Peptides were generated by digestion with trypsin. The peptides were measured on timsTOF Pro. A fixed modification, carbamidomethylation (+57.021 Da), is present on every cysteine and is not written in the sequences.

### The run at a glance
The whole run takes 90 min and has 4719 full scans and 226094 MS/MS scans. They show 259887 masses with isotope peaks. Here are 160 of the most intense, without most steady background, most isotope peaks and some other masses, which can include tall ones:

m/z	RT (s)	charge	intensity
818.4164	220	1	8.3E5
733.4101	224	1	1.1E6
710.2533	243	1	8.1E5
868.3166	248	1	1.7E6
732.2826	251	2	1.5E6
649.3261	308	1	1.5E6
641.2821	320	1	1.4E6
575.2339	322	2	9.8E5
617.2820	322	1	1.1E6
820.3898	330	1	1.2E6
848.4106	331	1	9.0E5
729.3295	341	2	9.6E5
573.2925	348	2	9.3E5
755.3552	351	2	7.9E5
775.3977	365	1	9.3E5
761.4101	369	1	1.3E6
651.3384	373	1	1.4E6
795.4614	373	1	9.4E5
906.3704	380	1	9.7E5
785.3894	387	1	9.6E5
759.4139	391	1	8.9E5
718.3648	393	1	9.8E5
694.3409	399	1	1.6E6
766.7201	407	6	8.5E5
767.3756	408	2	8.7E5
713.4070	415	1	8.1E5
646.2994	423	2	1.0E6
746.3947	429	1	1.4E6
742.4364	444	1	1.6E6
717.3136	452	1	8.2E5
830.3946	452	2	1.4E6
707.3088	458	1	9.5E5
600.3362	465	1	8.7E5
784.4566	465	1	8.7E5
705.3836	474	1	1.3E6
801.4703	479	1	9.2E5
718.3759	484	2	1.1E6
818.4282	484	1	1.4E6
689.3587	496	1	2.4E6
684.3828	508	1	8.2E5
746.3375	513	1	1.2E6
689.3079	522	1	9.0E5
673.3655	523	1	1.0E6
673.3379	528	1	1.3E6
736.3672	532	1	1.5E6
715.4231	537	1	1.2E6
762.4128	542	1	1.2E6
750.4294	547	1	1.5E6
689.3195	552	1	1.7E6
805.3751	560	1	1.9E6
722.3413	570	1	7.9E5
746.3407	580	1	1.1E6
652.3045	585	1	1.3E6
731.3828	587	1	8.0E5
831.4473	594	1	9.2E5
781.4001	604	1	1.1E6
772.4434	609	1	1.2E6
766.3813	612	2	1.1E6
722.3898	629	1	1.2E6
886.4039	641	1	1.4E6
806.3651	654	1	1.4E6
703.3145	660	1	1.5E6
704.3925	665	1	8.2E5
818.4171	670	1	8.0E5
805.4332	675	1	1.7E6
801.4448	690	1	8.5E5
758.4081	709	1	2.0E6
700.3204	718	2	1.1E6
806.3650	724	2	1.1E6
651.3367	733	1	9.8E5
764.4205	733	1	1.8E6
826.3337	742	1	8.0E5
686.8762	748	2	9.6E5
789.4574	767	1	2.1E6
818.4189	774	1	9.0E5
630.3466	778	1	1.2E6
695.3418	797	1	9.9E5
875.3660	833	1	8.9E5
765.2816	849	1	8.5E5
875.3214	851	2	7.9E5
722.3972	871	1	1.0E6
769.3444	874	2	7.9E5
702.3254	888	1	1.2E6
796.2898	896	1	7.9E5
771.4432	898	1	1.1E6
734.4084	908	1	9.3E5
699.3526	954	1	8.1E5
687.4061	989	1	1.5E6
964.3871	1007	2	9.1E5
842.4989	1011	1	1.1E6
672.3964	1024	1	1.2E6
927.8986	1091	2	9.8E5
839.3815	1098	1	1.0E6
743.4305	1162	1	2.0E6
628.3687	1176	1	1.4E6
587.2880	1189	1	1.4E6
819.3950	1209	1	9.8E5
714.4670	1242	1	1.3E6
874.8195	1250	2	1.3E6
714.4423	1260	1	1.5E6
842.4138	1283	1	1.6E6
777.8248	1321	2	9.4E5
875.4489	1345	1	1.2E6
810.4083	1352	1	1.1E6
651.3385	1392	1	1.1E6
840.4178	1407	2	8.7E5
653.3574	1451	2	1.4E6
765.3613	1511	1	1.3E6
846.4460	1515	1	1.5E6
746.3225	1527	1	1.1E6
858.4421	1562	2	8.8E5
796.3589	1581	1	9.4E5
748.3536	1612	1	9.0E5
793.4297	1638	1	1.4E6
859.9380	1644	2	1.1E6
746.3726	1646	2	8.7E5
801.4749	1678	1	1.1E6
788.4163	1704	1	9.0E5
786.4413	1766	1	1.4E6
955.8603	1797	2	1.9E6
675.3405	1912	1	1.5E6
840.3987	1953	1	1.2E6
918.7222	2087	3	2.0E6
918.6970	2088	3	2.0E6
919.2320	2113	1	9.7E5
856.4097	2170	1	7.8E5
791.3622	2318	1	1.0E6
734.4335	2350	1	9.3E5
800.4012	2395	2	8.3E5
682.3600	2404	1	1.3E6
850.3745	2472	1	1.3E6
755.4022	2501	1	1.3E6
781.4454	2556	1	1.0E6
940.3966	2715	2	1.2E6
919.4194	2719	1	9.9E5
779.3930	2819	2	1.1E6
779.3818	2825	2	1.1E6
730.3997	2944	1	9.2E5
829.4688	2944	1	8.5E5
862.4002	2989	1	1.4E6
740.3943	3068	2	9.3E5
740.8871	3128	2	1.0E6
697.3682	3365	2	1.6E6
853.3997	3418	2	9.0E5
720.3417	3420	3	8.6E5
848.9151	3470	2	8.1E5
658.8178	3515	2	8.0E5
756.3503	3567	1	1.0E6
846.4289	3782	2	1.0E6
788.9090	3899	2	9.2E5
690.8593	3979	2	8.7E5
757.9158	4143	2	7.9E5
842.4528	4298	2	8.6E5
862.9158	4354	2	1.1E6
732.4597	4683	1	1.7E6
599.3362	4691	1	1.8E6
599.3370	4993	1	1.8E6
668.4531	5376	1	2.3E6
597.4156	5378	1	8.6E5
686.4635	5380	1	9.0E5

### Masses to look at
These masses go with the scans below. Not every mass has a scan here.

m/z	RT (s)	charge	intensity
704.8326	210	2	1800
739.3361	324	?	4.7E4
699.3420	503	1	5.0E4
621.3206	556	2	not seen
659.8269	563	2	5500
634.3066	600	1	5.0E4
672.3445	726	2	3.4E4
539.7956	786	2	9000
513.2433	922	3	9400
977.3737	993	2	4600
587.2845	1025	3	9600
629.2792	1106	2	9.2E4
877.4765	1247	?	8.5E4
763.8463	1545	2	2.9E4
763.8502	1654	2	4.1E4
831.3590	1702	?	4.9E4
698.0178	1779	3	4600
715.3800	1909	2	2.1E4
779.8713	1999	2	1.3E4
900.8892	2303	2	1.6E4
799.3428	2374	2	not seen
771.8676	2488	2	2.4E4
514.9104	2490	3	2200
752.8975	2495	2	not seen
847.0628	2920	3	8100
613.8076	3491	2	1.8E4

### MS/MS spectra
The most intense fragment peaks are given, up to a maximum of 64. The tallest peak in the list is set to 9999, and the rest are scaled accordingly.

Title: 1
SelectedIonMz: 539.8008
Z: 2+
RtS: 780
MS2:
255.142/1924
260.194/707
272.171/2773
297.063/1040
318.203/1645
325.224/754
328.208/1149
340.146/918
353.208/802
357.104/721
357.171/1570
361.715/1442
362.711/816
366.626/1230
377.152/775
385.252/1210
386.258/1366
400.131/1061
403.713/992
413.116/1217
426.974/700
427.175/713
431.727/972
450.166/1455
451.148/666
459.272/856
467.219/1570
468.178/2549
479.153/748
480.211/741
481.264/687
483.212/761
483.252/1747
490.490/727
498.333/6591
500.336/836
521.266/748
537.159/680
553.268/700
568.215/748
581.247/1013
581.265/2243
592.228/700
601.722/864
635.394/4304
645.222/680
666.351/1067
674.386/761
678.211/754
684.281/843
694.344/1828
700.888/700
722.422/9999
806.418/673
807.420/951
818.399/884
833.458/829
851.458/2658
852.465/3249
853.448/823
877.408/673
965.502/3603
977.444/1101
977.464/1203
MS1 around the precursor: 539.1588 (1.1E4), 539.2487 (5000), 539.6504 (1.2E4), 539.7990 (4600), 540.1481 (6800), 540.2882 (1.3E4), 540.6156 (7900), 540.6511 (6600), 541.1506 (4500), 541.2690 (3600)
Identified fragments: 255.142 (y2-NH3); 272.171 (y2); 318.203 (y5++); 340.146 (b3-NH3); 353.208 (y6-NH3++); 357.171 (b3); 361.715 (y6++); 385.252 (y3); 427.175 (b4-NH3); 467.219 (internal ESHL); 468.178 (internal NESH); 483.252 (y8++); 498.333 (y4); 553.268 (a5); 581.265 (b5); 635.394 (y5); 666.351 (a6); 694.344 (b6); 722.422 (y6); 807.420 (b7); 833.458 (y7-H2O); 851.458 (y7); 965.502 (y8)
Leading candidate: LNESHLLPR, probability 0.99

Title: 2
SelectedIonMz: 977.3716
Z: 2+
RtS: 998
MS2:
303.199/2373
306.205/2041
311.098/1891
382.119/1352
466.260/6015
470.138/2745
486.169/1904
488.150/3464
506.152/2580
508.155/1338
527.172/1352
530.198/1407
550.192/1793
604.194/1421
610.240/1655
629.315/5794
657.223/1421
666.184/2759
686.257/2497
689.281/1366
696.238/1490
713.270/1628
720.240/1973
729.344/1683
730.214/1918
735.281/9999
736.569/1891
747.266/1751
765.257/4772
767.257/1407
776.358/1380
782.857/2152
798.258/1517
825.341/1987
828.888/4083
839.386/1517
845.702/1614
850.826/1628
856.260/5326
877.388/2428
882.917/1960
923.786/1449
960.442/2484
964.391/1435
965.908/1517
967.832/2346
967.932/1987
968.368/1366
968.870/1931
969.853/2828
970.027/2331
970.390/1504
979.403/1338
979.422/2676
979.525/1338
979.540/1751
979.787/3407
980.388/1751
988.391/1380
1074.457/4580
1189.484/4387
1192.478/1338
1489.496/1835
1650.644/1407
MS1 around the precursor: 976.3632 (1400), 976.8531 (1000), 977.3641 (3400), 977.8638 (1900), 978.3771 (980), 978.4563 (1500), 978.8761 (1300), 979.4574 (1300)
Identified fragments: 303.199 (y3); 466.260 (y4); 488.150 (b5-H2O); 506.152 (b5); 629.315 (y5); 666.184 (b6); 765.257 (b7); 825.341 (y14++); 968.368 (parent-H2O++); 968.870 (parent-H2O++ isotope); 1074.457 (y9); 1189.484 (y10)
Leading candidate: GCSSNCVDDSQDYYVGK, probability 0.90

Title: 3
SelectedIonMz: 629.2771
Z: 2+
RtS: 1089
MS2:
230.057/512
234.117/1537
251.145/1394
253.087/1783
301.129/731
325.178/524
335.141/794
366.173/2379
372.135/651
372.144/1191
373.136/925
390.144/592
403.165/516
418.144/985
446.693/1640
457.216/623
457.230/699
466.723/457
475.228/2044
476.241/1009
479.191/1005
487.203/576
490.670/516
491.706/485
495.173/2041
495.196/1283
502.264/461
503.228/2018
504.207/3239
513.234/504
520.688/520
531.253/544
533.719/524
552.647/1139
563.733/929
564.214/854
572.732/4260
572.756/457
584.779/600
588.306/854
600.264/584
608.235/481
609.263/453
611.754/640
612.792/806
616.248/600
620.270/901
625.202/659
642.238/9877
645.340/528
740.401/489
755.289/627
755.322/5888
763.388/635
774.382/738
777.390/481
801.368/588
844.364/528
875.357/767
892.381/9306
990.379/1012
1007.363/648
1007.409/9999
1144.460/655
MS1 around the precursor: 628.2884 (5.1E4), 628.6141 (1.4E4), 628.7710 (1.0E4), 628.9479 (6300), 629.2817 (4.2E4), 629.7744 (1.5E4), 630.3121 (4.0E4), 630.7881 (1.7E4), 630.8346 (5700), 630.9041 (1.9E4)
Identified fragments: 251.145 (b2); 335.141 (y2); 366.173 (b3); 390.144 (internal HDH); 446.693 (y6++); 495.173 (y3); 495.196 (y7-H2O++); 503.228 (b4); 504.207 (y7++); 513.234 (internal DHIF); 563.733 (y8-H2O++); 564.214 (y8-NH3++); 572.732 (y8++); 620.270 (parent-H2O++); 642.238 (y4); 755.322 (y5); 763.388 (b6); 875.357 (y6-NH3); 892.381 (y6); 990.379 (y7-NH3); 1007.409 (y7); 1144.460 (y8)
Leading candidate: IHDHIFCCR, probability 0.99

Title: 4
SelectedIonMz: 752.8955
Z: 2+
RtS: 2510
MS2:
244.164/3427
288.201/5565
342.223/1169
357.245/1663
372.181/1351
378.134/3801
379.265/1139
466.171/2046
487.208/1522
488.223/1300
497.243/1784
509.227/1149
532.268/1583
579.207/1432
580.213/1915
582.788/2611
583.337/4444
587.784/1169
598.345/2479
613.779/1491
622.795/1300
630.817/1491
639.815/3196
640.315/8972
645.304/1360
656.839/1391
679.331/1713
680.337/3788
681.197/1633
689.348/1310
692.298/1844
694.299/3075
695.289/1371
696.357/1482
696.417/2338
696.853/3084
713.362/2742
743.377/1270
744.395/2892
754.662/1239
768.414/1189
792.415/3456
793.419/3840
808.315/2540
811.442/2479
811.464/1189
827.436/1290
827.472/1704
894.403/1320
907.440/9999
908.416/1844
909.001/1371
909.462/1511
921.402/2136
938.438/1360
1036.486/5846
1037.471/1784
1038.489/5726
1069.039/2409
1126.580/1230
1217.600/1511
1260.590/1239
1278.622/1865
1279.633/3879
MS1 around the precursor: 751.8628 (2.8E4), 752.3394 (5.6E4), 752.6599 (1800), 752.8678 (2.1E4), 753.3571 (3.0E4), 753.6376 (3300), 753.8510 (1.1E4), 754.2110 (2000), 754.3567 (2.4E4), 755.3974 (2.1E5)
Identified fragments: 288.201 (y2); 487.208 (internal NKED); 532.268 (y4); 582.788 (y9++); 598.345 (b5); 630.817 (y10-H2O++); 639.815 (y10++); 656.839 (b11-H2O++); 679.331 (y5); 696.357 (y11++); 744.395 (parent-NH3++); 792.415 (y6); 907.440 (y7); 1036.486 (y8); 1217.600 (b10); 1260.590 (y10-H2O); 1278.622 (y10)
Leading candidate: LINKEDIFEDLR, probability 0.99

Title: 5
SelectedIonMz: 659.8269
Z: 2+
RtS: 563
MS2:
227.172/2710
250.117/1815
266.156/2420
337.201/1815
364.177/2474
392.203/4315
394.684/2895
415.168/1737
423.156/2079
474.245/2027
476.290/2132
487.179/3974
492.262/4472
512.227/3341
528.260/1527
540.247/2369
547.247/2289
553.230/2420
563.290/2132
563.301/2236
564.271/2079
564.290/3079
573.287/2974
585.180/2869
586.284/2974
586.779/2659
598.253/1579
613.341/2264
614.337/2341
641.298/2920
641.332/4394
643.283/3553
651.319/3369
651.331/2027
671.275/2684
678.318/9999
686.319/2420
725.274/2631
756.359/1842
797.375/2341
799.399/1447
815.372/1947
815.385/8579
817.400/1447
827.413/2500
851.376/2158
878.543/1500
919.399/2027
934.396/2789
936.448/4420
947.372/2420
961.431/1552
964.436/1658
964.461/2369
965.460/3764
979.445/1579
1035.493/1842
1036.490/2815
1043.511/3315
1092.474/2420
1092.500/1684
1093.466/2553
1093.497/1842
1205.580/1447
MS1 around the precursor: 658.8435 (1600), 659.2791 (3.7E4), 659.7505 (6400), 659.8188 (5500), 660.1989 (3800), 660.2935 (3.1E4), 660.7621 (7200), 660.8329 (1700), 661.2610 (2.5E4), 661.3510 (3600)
Identified fragments: 227.172 (b2); 415.168 (internal NYH); 492.262 (y4); 563.301 (y5); 586.779 (b10++); 613.341 (a5); 641.332 (b5); 651.319 (parent-NH3++); 678.318 (y6); 756.359 (b6); 797.375 (y7-H2O); 799.399 (a7); 815.385 (y7); 827.413 (b7); 961.431 (y8-NH3); 964.461 (b8); 1035.493 (b9); 1092.500 (y9); 1093.497 (y9 isotope); 1205.580 (y10)
Leading candidate: LLNYHDAHAHK, probability 0.99

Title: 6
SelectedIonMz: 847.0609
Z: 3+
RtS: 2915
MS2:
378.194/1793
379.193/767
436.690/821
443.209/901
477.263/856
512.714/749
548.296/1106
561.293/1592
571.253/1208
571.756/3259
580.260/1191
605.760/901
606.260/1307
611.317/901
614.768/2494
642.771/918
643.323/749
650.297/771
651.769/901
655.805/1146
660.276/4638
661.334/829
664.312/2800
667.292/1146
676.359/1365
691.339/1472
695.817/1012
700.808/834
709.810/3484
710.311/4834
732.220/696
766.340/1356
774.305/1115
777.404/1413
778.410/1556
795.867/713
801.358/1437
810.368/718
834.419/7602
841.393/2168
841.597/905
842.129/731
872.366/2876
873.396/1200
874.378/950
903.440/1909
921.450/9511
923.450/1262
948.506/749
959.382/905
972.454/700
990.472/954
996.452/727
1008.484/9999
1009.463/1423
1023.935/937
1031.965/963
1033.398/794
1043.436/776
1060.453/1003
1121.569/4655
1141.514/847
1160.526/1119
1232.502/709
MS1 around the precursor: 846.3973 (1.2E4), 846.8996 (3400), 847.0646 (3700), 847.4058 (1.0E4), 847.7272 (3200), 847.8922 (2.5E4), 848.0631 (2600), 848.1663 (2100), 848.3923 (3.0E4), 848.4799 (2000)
Identified fragments: 378.194 (y4); 436.690 (b7++); 443.209 (internal DDIV); 477.263 (y5); 548.296 (y6); 561.293 (y12++); 571.253 (b10-H2O++); 580.260 (b10++); 660.276 (b11++); 676.359 (y7); 700.808 (b12-H2O++); 709.810 (b12++); 710.311 (b12++ isotope); 766.340 (b13++); 777.404 (y8); 834.419 (y9); 841.393 (parent-NH3+++); 872.366 (b7); 903.440 (y10-H2O); 921.450 (y10); 990.472 (y11-H2O); 996.452 (b18++); 1008.484 (y11); 1031.965 (b19++); 1060.453 (b9); 1121.569 (y12); 1141.514 (b10-H2O)
Leading candidate: YEHDDIVSTVCVLSSGTQAVSGSK, probability 0.99

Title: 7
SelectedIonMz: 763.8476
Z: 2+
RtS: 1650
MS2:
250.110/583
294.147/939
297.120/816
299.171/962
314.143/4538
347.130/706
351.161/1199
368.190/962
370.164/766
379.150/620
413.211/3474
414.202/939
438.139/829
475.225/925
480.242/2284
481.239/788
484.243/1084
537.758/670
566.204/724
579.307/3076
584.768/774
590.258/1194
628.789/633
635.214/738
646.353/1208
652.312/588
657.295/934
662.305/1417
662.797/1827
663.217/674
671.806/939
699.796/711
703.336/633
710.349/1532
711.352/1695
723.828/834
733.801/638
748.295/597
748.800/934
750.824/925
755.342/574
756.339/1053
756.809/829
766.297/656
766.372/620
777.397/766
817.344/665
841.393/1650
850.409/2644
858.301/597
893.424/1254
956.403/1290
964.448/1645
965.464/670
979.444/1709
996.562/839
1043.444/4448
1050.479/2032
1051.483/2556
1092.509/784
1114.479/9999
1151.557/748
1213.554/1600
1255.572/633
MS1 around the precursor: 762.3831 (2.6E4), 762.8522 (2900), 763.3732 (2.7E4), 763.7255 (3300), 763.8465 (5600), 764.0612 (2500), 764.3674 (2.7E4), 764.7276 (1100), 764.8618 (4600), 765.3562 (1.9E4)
Identified fragments: 294.147 (y2); 297.120 (b3-NH3); 299.171 (internal QVA); 314.143 (b3); 413.211 (b4); 480.242 (y4); 484.243 (b5); 579.307 (y5); 646.353 (y6-CH4SO); 662.305 (y12-H2O++); 662.797 (y12-NH3++); 710.349 (y6); 755.342 (parent-NH3++); 777.397 (y7-CH4SO); 817.344 (b8); 841.393 (y7); 956.403 (y8); 979.444 (y9-CH4SO); 1043.444 (y9); 1050.479 (y10-CH4SO); 1051.483 (y10-CH4SO isotope); 1114.479 (y10); 1213.554 (y11)
Leading candidate: ANQVASDMMVSVM[Oxidation]K, probability 0.99

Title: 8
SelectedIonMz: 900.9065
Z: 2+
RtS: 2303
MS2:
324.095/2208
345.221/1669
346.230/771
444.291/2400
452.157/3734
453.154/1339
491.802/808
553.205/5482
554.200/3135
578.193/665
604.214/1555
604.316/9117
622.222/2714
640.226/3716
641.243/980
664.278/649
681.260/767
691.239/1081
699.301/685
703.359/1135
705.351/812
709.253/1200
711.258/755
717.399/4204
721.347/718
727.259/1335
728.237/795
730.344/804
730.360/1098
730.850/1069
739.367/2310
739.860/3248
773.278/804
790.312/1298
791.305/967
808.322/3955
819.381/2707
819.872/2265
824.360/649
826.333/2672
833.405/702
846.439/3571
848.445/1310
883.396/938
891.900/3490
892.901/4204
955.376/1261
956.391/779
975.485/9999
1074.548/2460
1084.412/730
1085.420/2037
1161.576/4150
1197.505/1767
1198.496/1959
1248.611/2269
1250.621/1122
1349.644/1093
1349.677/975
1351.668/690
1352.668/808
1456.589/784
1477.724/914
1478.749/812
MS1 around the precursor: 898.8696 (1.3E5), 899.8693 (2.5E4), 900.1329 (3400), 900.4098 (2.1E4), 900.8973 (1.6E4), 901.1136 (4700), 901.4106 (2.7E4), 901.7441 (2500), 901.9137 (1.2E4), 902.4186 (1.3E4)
Identified fragments: 324.095 (b2); 345.221 (y3); 444.291 (y4); 452.157 (b3); 553.205 (b4); 604.316 (y5); 622.222 (b5-H2O); 640.226 (b5); 709.253 (b6-H2O); 717.399 (y6); 727.259 (b6); 730.360 (y13-H2O++); 730.850 (y13-NH3++); 739.367 (y13++); 808.322 (b7-H2O); 819.381 (y14++); 826.333 (b7); 846.439 (y7); 891.900 (parent-H2O++); 955.376 (b8); 975.485 (y8); 1074.548 (y9); 1084.412 (b9); 1161.576 (y10); 1197.505 (b10); 1248.611 (y11); 1349.677 (y12); 1456.589 (b12); 1477.724 (y13)
Leading candidate: YCQTSSVEEICVLGR, probability 0.99

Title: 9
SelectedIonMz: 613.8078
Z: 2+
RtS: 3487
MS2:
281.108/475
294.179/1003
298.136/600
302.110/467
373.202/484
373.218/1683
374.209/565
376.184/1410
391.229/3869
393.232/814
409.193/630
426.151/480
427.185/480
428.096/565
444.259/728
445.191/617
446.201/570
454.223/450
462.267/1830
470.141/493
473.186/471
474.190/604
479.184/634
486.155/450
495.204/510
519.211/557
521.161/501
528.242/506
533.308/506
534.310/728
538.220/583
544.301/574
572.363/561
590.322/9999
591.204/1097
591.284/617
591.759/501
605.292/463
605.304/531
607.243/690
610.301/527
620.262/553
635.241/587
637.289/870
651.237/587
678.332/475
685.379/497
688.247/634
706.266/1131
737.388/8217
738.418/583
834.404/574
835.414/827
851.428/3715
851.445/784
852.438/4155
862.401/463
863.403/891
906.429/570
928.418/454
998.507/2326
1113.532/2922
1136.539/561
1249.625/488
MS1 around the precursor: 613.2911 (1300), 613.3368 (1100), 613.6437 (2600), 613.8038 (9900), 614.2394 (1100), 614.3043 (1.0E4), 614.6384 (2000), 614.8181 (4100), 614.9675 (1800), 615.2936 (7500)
Identified fragments: 294.179 (y2); 373.218 (y3-H2O); 374.209 (y3-NH3); 376.184 (b3); 391.229 (y3); 444.259 (y4-H2O); 462.267 (y4); 533.308 (y5); 590.322 (y6); 605.304 (parent-NH3++); 620.262 (b5-NH3); 637.289 (b5); 737.388 (y7); 834.404 (y8-NH3); 851.445 (y8); 998.507 (y9); 1113.532 (y10)
Leading candidate: LDFNFGAAPFK, probability 0.99

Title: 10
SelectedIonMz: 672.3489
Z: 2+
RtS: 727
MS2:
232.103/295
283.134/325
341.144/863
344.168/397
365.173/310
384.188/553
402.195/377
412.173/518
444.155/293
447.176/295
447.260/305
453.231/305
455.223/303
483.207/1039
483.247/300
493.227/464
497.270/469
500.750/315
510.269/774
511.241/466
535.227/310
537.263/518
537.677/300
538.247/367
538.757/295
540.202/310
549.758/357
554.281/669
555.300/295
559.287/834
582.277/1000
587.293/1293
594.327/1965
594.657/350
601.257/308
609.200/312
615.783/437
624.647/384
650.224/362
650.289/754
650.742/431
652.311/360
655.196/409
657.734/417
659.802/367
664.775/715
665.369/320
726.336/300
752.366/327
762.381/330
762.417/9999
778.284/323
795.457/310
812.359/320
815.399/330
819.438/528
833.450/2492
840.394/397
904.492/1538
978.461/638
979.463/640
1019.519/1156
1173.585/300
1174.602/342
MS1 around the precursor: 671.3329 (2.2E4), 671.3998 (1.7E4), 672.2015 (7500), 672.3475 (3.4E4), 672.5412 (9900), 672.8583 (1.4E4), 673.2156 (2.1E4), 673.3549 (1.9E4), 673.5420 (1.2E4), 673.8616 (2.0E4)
Identified fragments: 483.247 (a6); 493.227 (b6-H2O); 497.270 (y5); 510.269 (y11++); 511.241 (b6); 554.281 (a7); 582.277 (b7); 587.293 (y13++); 594.327 (y6); 665.369 (y7); 762.417 (y8); 833.450 (y9); 904.492 (y10); 1019.519 (y11); 1173.585 (y13)
Leading candidate: VAGPDAAPAPGPAPR, probability 0.99

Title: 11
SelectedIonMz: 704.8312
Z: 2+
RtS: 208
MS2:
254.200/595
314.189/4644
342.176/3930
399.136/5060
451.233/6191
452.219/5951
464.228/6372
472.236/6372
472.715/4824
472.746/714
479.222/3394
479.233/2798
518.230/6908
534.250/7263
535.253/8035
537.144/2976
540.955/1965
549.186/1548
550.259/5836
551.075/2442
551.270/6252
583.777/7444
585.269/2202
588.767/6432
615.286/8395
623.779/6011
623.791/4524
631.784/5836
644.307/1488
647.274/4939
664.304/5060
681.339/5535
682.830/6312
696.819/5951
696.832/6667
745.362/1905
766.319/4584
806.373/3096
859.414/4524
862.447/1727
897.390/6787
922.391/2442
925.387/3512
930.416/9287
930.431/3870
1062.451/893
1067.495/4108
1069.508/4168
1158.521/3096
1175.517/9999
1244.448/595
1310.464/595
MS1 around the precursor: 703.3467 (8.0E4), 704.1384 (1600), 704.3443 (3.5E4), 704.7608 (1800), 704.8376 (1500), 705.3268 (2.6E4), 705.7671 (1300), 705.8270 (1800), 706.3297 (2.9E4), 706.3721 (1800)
Identified fragments: 342.176 (b4); 479.233 (b5); 534.250 (y9++); 550.259 (b6); 583.777 (y10++); 631.784 (b12++); 644.307 (y5); 647.274 (b7-NH3); 664.304 (b7); 745.362 (y6); 859.414 (y7); 897.390 (a9); 925.387 (b9); 930.431 (y8); 1062.451 (b10); 1067.495 (y9); 1158.521 (b11-NH3); 1175.517 (b11)
Leading candidate: AGNVHANTCHLSK, probability 0.99

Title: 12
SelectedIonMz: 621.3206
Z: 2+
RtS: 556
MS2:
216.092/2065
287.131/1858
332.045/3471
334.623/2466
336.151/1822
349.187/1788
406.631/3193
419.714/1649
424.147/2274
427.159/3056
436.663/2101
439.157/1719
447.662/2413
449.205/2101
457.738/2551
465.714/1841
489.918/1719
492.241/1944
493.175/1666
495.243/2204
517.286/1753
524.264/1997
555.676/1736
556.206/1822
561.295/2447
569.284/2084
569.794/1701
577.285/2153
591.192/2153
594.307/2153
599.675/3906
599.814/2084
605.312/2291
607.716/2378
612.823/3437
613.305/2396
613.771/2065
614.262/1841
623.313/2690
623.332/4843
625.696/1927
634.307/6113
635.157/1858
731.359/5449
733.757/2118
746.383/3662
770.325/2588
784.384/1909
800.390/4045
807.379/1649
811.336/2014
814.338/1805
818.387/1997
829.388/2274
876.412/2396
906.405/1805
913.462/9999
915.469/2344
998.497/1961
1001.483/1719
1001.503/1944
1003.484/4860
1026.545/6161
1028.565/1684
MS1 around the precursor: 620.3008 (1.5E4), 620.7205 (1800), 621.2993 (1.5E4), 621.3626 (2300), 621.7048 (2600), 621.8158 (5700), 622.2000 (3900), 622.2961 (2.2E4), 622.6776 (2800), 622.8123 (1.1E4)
Identified fragments: 216.092 (b2); 287.131 (internal GQT); 577.285 (y5); 634.307 (y6); 731.359 (y7); 913.462 (y9); 1026.545 (y10)
Leading candidate: SQLLS[Dehydrated]PGQTSNK, probability 0.90

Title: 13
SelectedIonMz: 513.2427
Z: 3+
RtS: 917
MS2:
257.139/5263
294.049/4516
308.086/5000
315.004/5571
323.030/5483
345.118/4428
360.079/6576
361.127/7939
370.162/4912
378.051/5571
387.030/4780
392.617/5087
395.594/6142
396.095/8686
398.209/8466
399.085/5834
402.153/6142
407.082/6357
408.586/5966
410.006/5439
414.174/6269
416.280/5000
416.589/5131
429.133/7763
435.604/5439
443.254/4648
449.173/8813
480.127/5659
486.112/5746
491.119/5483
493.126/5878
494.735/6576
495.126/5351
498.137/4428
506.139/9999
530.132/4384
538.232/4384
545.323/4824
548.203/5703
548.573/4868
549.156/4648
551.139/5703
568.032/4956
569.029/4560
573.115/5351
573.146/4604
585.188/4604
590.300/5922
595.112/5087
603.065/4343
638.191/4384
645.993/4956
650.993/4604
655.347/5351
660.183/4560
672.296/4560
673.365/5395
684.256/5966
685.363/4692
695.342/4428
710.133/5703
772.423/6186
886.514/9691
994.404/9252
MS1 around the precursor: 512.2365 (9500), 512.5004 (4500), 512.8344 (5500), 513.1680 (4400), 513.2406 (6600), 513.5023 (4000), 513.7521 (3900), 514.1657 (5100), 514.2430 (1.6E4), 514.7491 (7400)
Identified fragments: 429.133 (b3); 443.254 (y7++); 655.347 (y5-H2O); 673.365 (y5); 772.423 (y6); 994.404 (b8)
Leading candidate: CMHHSLVEFHLK, probability 0.40; alternatively anything else, probability 0.60

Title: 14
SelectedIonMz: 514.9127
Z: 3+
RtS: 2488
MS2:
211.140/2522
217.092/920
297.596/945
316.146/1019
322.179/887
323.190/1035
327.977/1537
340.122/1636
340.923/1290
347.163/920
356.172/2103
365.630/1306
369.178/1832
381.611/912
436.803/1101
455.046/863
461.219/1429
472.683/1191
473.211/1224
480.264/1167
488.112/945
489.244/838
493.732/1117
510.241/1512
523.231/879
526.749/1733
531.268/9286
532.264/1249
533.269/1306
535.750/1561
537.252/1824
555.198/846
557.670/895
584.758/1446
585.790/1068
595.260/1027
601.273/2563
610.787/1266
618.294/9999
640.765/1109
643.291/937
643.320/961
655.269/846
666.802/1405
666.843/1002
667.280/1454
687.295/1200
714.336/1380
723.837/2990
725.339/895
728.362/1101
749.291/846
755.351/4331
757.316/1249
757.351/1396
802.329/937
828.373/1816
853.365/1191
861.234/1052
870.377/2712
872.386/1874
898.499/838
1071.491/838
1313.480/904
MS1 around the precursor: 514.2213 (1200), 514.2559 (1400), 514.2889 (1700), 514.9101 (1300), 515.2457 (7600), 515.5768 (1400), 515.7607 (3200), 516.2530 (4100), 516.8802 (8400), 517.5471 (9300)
Identified fragments: 211.140 (b2); 316.146 (internal DSL); 340.122 (internal DHS); 369.178 (y6-H2O++); 526.749 (y9-H2O++); 531.268 (y4); 535.750 (y9++); 601.273 (y5-NH3); 618.294 (y5); 666.802 (y11++); 714.336 (y12-H2O++); 755.351 (y6); 870.377 (y7)
Leading candidate: PLFDSLDHSPQMR, probability 0.99

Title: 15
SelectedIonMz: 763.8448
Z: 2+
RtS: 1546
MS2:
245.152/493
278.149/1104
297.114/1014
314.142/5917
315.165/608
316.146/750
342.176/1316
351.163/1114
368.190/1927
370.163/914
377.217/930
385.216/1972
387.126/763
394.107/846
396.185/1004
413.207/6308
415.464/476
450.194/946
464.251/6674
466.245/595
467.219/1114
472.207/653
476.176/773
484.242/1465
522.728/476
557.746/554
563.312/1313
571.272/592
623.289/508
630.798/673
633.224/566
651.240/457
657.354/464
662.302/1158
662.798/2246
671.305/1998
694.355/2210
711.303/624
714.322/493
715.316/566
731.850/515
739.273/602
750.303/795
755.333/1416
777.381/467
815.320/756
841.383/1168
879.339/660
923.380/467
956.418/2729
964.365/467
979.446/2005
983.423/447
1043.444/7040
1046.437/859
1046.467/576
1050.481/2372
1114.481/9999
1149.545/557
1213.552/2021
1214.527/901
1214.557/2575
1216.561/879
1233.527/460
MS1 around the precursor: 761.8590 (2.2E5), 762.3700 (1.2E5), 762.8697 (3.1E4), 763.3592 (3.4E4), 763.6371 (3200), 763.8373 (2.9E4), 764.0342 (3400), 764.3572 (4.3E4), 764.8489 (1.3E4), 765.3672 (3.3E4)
The same precursor as scan 7, but 2 min earlier. A modification may sit on another residue here, which would move the fragments between the two sites. Recurring here: scan 7's b3, b4, b5, y7, y8, y9, y10 and y11.
Identified fragments: 278.149 (y2); 297.114 (b3-NH3); 314.142 (b3); 342.176 (internal NQV); 377.217 (y3); 385.216 (a4); 394.107 (internal DM[Oxidation]M); 396.185 (b4-NH3); 413.207 (b4); 464.251 (y4); 466.245 (b5-H2O); 467.219 (b5-NH3); 484.242 (b5); 557.746 (y10++); 563.312 (y5); 571.272 (b6); 662.302 (y12-H2O++); 662.798 (y12-NH3++); 671.305 (y12++); 694.355 (y6); 731.850 (parent-CH4SO++); 755.333 (parent-NH3++); 815.320 (b8-H2O); 841.383 (y7); 956.418 (y8); 964.365 (b9); 979.446 (y9-CH4SO); 1043.444 (y9); 1046.437 (b10-NH3); 1050.481 (y10-CH4SO); 1114.481 (y10); 1149.545 (y11-CH4SO); 1213.552 (y11); 1214.557 (y11 isotope)
Leading candidate: ANQVASDM[Oxidation]MVSVMK, probability 0.98

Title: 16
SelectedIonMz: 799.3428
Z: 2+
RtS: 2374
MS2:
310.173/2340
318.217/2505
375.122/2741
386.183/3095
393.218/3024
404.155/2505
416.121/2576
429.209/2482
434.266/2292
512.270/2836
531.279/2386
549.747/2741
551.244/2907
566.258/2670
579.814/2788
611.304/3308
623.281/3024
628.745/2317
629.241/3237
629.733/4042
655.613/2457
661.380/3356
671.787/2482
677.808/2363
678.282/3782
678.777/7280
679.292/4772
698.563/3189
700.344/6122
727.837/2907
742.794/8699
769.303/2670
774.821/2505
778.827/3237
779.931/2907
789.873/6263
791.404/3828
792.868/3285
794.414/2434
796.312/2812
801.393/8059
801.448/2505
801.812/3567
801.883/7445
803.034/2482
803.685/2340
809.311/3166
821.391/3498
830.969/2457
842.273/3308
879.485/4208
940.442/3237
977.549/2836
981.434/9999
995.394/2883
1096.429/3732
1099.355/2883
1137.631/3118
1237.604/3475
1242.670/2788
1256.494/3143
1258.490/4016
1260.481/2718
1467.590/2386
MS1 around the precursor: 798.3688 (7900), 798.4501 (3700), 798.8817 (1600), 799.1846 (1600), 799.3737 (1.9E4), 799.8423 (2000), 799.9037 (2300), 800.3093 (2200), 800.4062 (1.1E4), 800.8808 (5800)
Identified fragments: 393.218 (y3); 512.270 (y4-H2O); 628.745 (y9++); 629.241 (y9++ isotope); 678.282 (y10++); 742.794 (y11++); 821.391 (y6); 981.434 (y7); 1256.494 (y9); 1467.590 (y11-NH3)
Leading candidate: IEVCDCQYHFAR, probability 0.99

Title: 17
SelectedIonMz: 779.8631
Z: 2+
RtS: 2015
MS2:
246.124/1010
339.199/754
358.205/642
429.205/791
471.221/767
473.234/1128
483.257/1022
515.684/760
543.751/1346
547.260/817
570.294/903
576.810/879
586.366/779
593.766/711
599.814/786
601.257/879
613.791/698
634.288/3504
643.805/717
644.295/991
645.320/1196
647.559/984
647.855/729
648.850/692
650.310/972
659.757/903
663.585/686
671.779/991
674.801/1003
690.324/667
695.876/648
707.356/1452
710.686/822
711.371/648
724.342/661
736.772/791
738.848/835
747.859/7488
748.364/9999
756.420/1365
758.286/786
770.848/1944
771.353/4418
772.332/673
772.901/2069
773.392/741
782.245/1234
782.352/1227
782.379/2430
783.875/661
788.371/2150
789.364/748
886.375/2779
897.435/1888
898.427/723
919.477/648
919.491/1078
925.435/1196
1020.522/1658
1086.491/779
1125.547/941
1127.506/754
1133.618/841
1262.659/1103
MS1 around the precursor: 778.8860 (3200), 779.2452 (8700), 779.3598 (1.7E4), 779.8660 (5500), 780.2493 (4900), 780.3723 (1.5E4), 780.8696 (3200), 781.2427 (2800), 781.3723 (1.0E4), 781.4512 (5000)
Against scan 14, the neutral mass is about 16.00 Da heavier. Shifted by that mass, divided by the ion's charge: scan 14's y4 to 547.260, y5 to 634.288, y6 to 771.353, y7 to 886.375, y9++ to 543.751.
Identified fragments: 358.205 (b3); 473.234 (b4); 543.751 (y9++); 547.260 (y4); 570.294 (y5-CH4SO); 601.257 (y10++); 634.288 (y5); 674.801 (y11++); 707.356 (y6-CH4SO); 747.859 (parent-CH4SO++); 748.364 (parent-CH4SO++ isotope); 770.848 (parent-H2O++); 771.353 (y6); 788.371 (b7); 886.375 (y7); 897.435 (a8); 925.435 (b8); 1086.491 (y9)
Leading candidate: PLFDSLDHSPQM[Oxidation]R, probability 0.98

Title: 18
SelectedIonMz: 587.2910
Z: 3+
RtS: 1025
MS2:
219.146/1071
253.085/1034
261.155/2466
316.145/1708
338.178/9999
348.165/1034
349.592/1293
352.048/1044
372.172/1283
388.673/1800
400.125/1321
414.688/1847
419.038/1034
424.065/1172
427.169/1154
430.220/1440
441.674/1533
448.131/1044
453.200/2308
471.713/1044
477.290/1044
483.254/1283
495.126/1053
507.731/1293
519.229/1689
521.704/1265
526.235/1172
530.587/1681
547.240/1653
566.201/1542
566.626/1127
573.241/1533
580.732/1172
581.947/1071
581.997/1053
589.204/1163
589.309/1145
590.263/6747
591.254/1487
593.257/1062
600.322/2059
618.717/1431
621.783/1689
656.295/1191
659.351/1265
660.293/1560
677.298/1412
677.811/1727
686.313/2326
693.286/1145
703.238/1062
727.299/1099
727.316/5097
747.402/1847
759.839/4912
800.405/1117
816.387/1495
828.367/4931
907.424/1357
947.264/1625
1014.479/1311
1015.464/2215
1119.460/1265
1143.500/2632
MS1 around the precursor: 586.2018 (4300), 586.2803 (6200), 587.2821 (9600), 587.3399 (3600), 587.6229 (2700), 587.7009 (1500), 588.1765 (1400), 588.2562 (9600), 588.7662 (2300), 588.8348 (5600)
Identified fragments: 316.145 (internal VES); 338.178 (y2); 414.688 (y6++); 453.200 (y3); 507.731 (y8++); 573.241 (y4-NH3); 590.263 (y4); 600.322 (b5-NH3); 621.783 (y10++); 677.298 (y11-H2O++); 677.811 (y11-NH3++); 686.313 (y11++); 727.316 (y5); 759.839 (y12++); 816.387 (y13++); 828.367 (y6); 1014.479 (y8); 1143.500 (y9)
Leading candidate: KLFEVESVTHHDYR, probability 0.99

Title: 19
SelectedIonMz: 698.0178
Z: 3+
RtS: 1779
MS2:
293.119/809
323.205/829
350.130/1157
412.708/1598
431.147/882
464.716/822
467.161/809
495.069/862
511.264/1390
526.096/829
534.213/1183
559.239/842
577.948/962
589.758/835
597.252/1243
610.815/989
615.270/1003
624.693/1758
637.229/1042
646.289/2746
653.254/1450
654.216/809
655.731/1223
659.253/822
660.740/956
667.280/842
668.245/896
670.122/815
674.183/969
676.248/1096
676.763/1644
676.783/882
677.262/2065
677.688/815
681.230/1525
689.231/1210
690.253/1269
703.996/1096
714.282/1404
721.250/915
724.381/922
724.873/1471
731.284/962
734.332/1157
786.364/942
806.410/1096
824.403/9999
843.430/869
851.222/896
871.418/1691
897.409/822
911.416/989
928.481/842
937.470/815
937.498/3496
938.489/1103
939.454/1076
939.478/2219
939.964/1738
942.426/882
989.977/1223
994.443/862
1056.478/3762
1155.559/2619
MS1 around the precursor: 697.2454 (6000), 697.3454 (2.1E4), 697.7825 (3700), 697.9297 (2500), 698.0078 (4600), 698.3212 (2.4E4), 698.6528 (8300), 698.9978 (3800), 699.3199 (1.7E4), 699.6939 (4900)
Identified fragments: 412.708 (y7++); 646.289 (b7); 806.410 (y7-H2O); 824.403 (y7); 871.418 (b9); 911.416 (b10-NH3); 937.498 (y8); 939.478 (y18++); 989.977 (y19++); 1056.478 (b11); 1155.559 (b12)
Leading candidate: LTGSTGEPQGQVLPTGAWHR, probability 0.90

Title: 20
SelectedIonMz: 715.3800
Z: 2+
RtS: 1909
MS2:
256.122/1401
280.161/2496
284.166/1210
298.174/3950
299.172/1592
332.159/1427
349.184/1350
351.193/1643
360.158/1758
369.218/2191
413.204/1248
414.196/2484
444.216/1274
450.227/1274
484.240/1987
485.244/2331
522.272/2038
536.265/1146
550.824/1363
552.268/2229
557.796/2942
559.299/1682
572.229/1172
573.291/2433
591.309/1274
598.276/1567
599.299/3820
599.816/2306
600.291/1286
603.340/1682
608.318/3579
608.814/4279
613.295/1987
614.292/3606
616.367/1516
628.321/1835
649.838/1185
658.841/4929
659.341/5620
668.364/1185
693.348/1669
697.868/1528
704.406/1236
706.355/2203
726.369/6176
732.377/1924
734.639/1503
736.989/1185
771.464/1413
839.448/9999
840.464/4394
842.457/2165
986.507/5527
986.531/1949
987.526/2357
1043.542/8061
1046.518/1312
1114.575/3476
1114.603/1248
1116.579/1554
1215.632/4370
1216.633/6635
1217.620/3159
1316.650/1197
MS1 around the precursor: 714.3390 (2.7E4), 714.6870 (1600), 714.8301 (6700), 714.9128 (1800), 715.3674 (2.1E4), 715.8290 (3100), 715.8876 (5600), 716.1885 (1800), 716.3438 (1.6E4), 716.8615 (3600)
Identified fragments: 284.166 (y2); 298.174 (b3-H2O); 369.218 (b4-H2O); 413.204 (y3); 484.240 (y4); 485.244 (y8-NH3++); 522.272 (y9++); 557.796 (y10++); 573.291 (b6-H2O); 591.309 (b6); 599.816 (y11-NH3++); 608.318 (y11++); 608.814 (y11++ isotope); 613.295 (y5); 649.838 (y12-H2O++); 658.841 (y12++); 659.341 (y12++ isotope); 704.406 (b7); 726.369 (y6); 839.448 (y7); 986.531 (y8); 987.526 (y8 isotope); 1043.542 (y9); 1114.603 (y10); 1215.632 (y11); 1316.650 (y12)
Leading candidate: ITTAGFIIEAEHK, probability 0.99

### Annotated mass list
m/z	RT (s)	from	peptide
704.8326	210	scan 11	AGNVHANTCHLSK
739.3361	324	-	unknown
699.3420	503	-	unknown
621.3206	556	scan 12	SQLLS[Dehydrated]PGQTSNK
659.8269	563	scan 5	LLNYHDAHAHK
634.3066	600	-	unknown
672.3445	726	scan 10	VAGPDAAPAPGPAPR
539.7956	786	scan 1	LNESHLLPR
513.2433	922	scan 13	CMHHSLVEFHLK (only a guess)
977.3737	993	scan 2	GCSSNCVDDSQDYYVGK
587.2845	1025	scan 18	KLFEVESVTHHDYR
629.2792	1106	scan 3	IHDHIFCCR
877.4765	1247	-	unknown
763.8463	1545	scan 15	ANQVASDM[Oxidation]MVSVMK
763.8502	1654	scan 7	ANQVASDMMVSVM[Oxidation]K
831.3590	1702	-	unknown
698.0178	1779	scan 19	LTGSTGEPQGQVLPTGAWHR
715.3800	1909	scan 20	ITTAGFIIEAEHK
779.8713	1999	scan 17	PLFDSLDHSPQM[Oxidation]R
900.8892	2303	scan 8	YCQTSSVEEICVLGR
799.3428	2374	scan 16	IEVCDCQYHFAR
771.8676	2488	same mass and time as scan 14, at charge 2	PLFDSLDHSPQMR
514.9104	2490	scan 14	PLFDSLDHSPQMR
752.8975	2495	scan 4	LINKEDIFEDLR
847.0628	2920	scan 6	YEHDDIVSTVCVLSSGTQAVSGSK
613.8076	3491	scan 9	LDFNFGAAPFK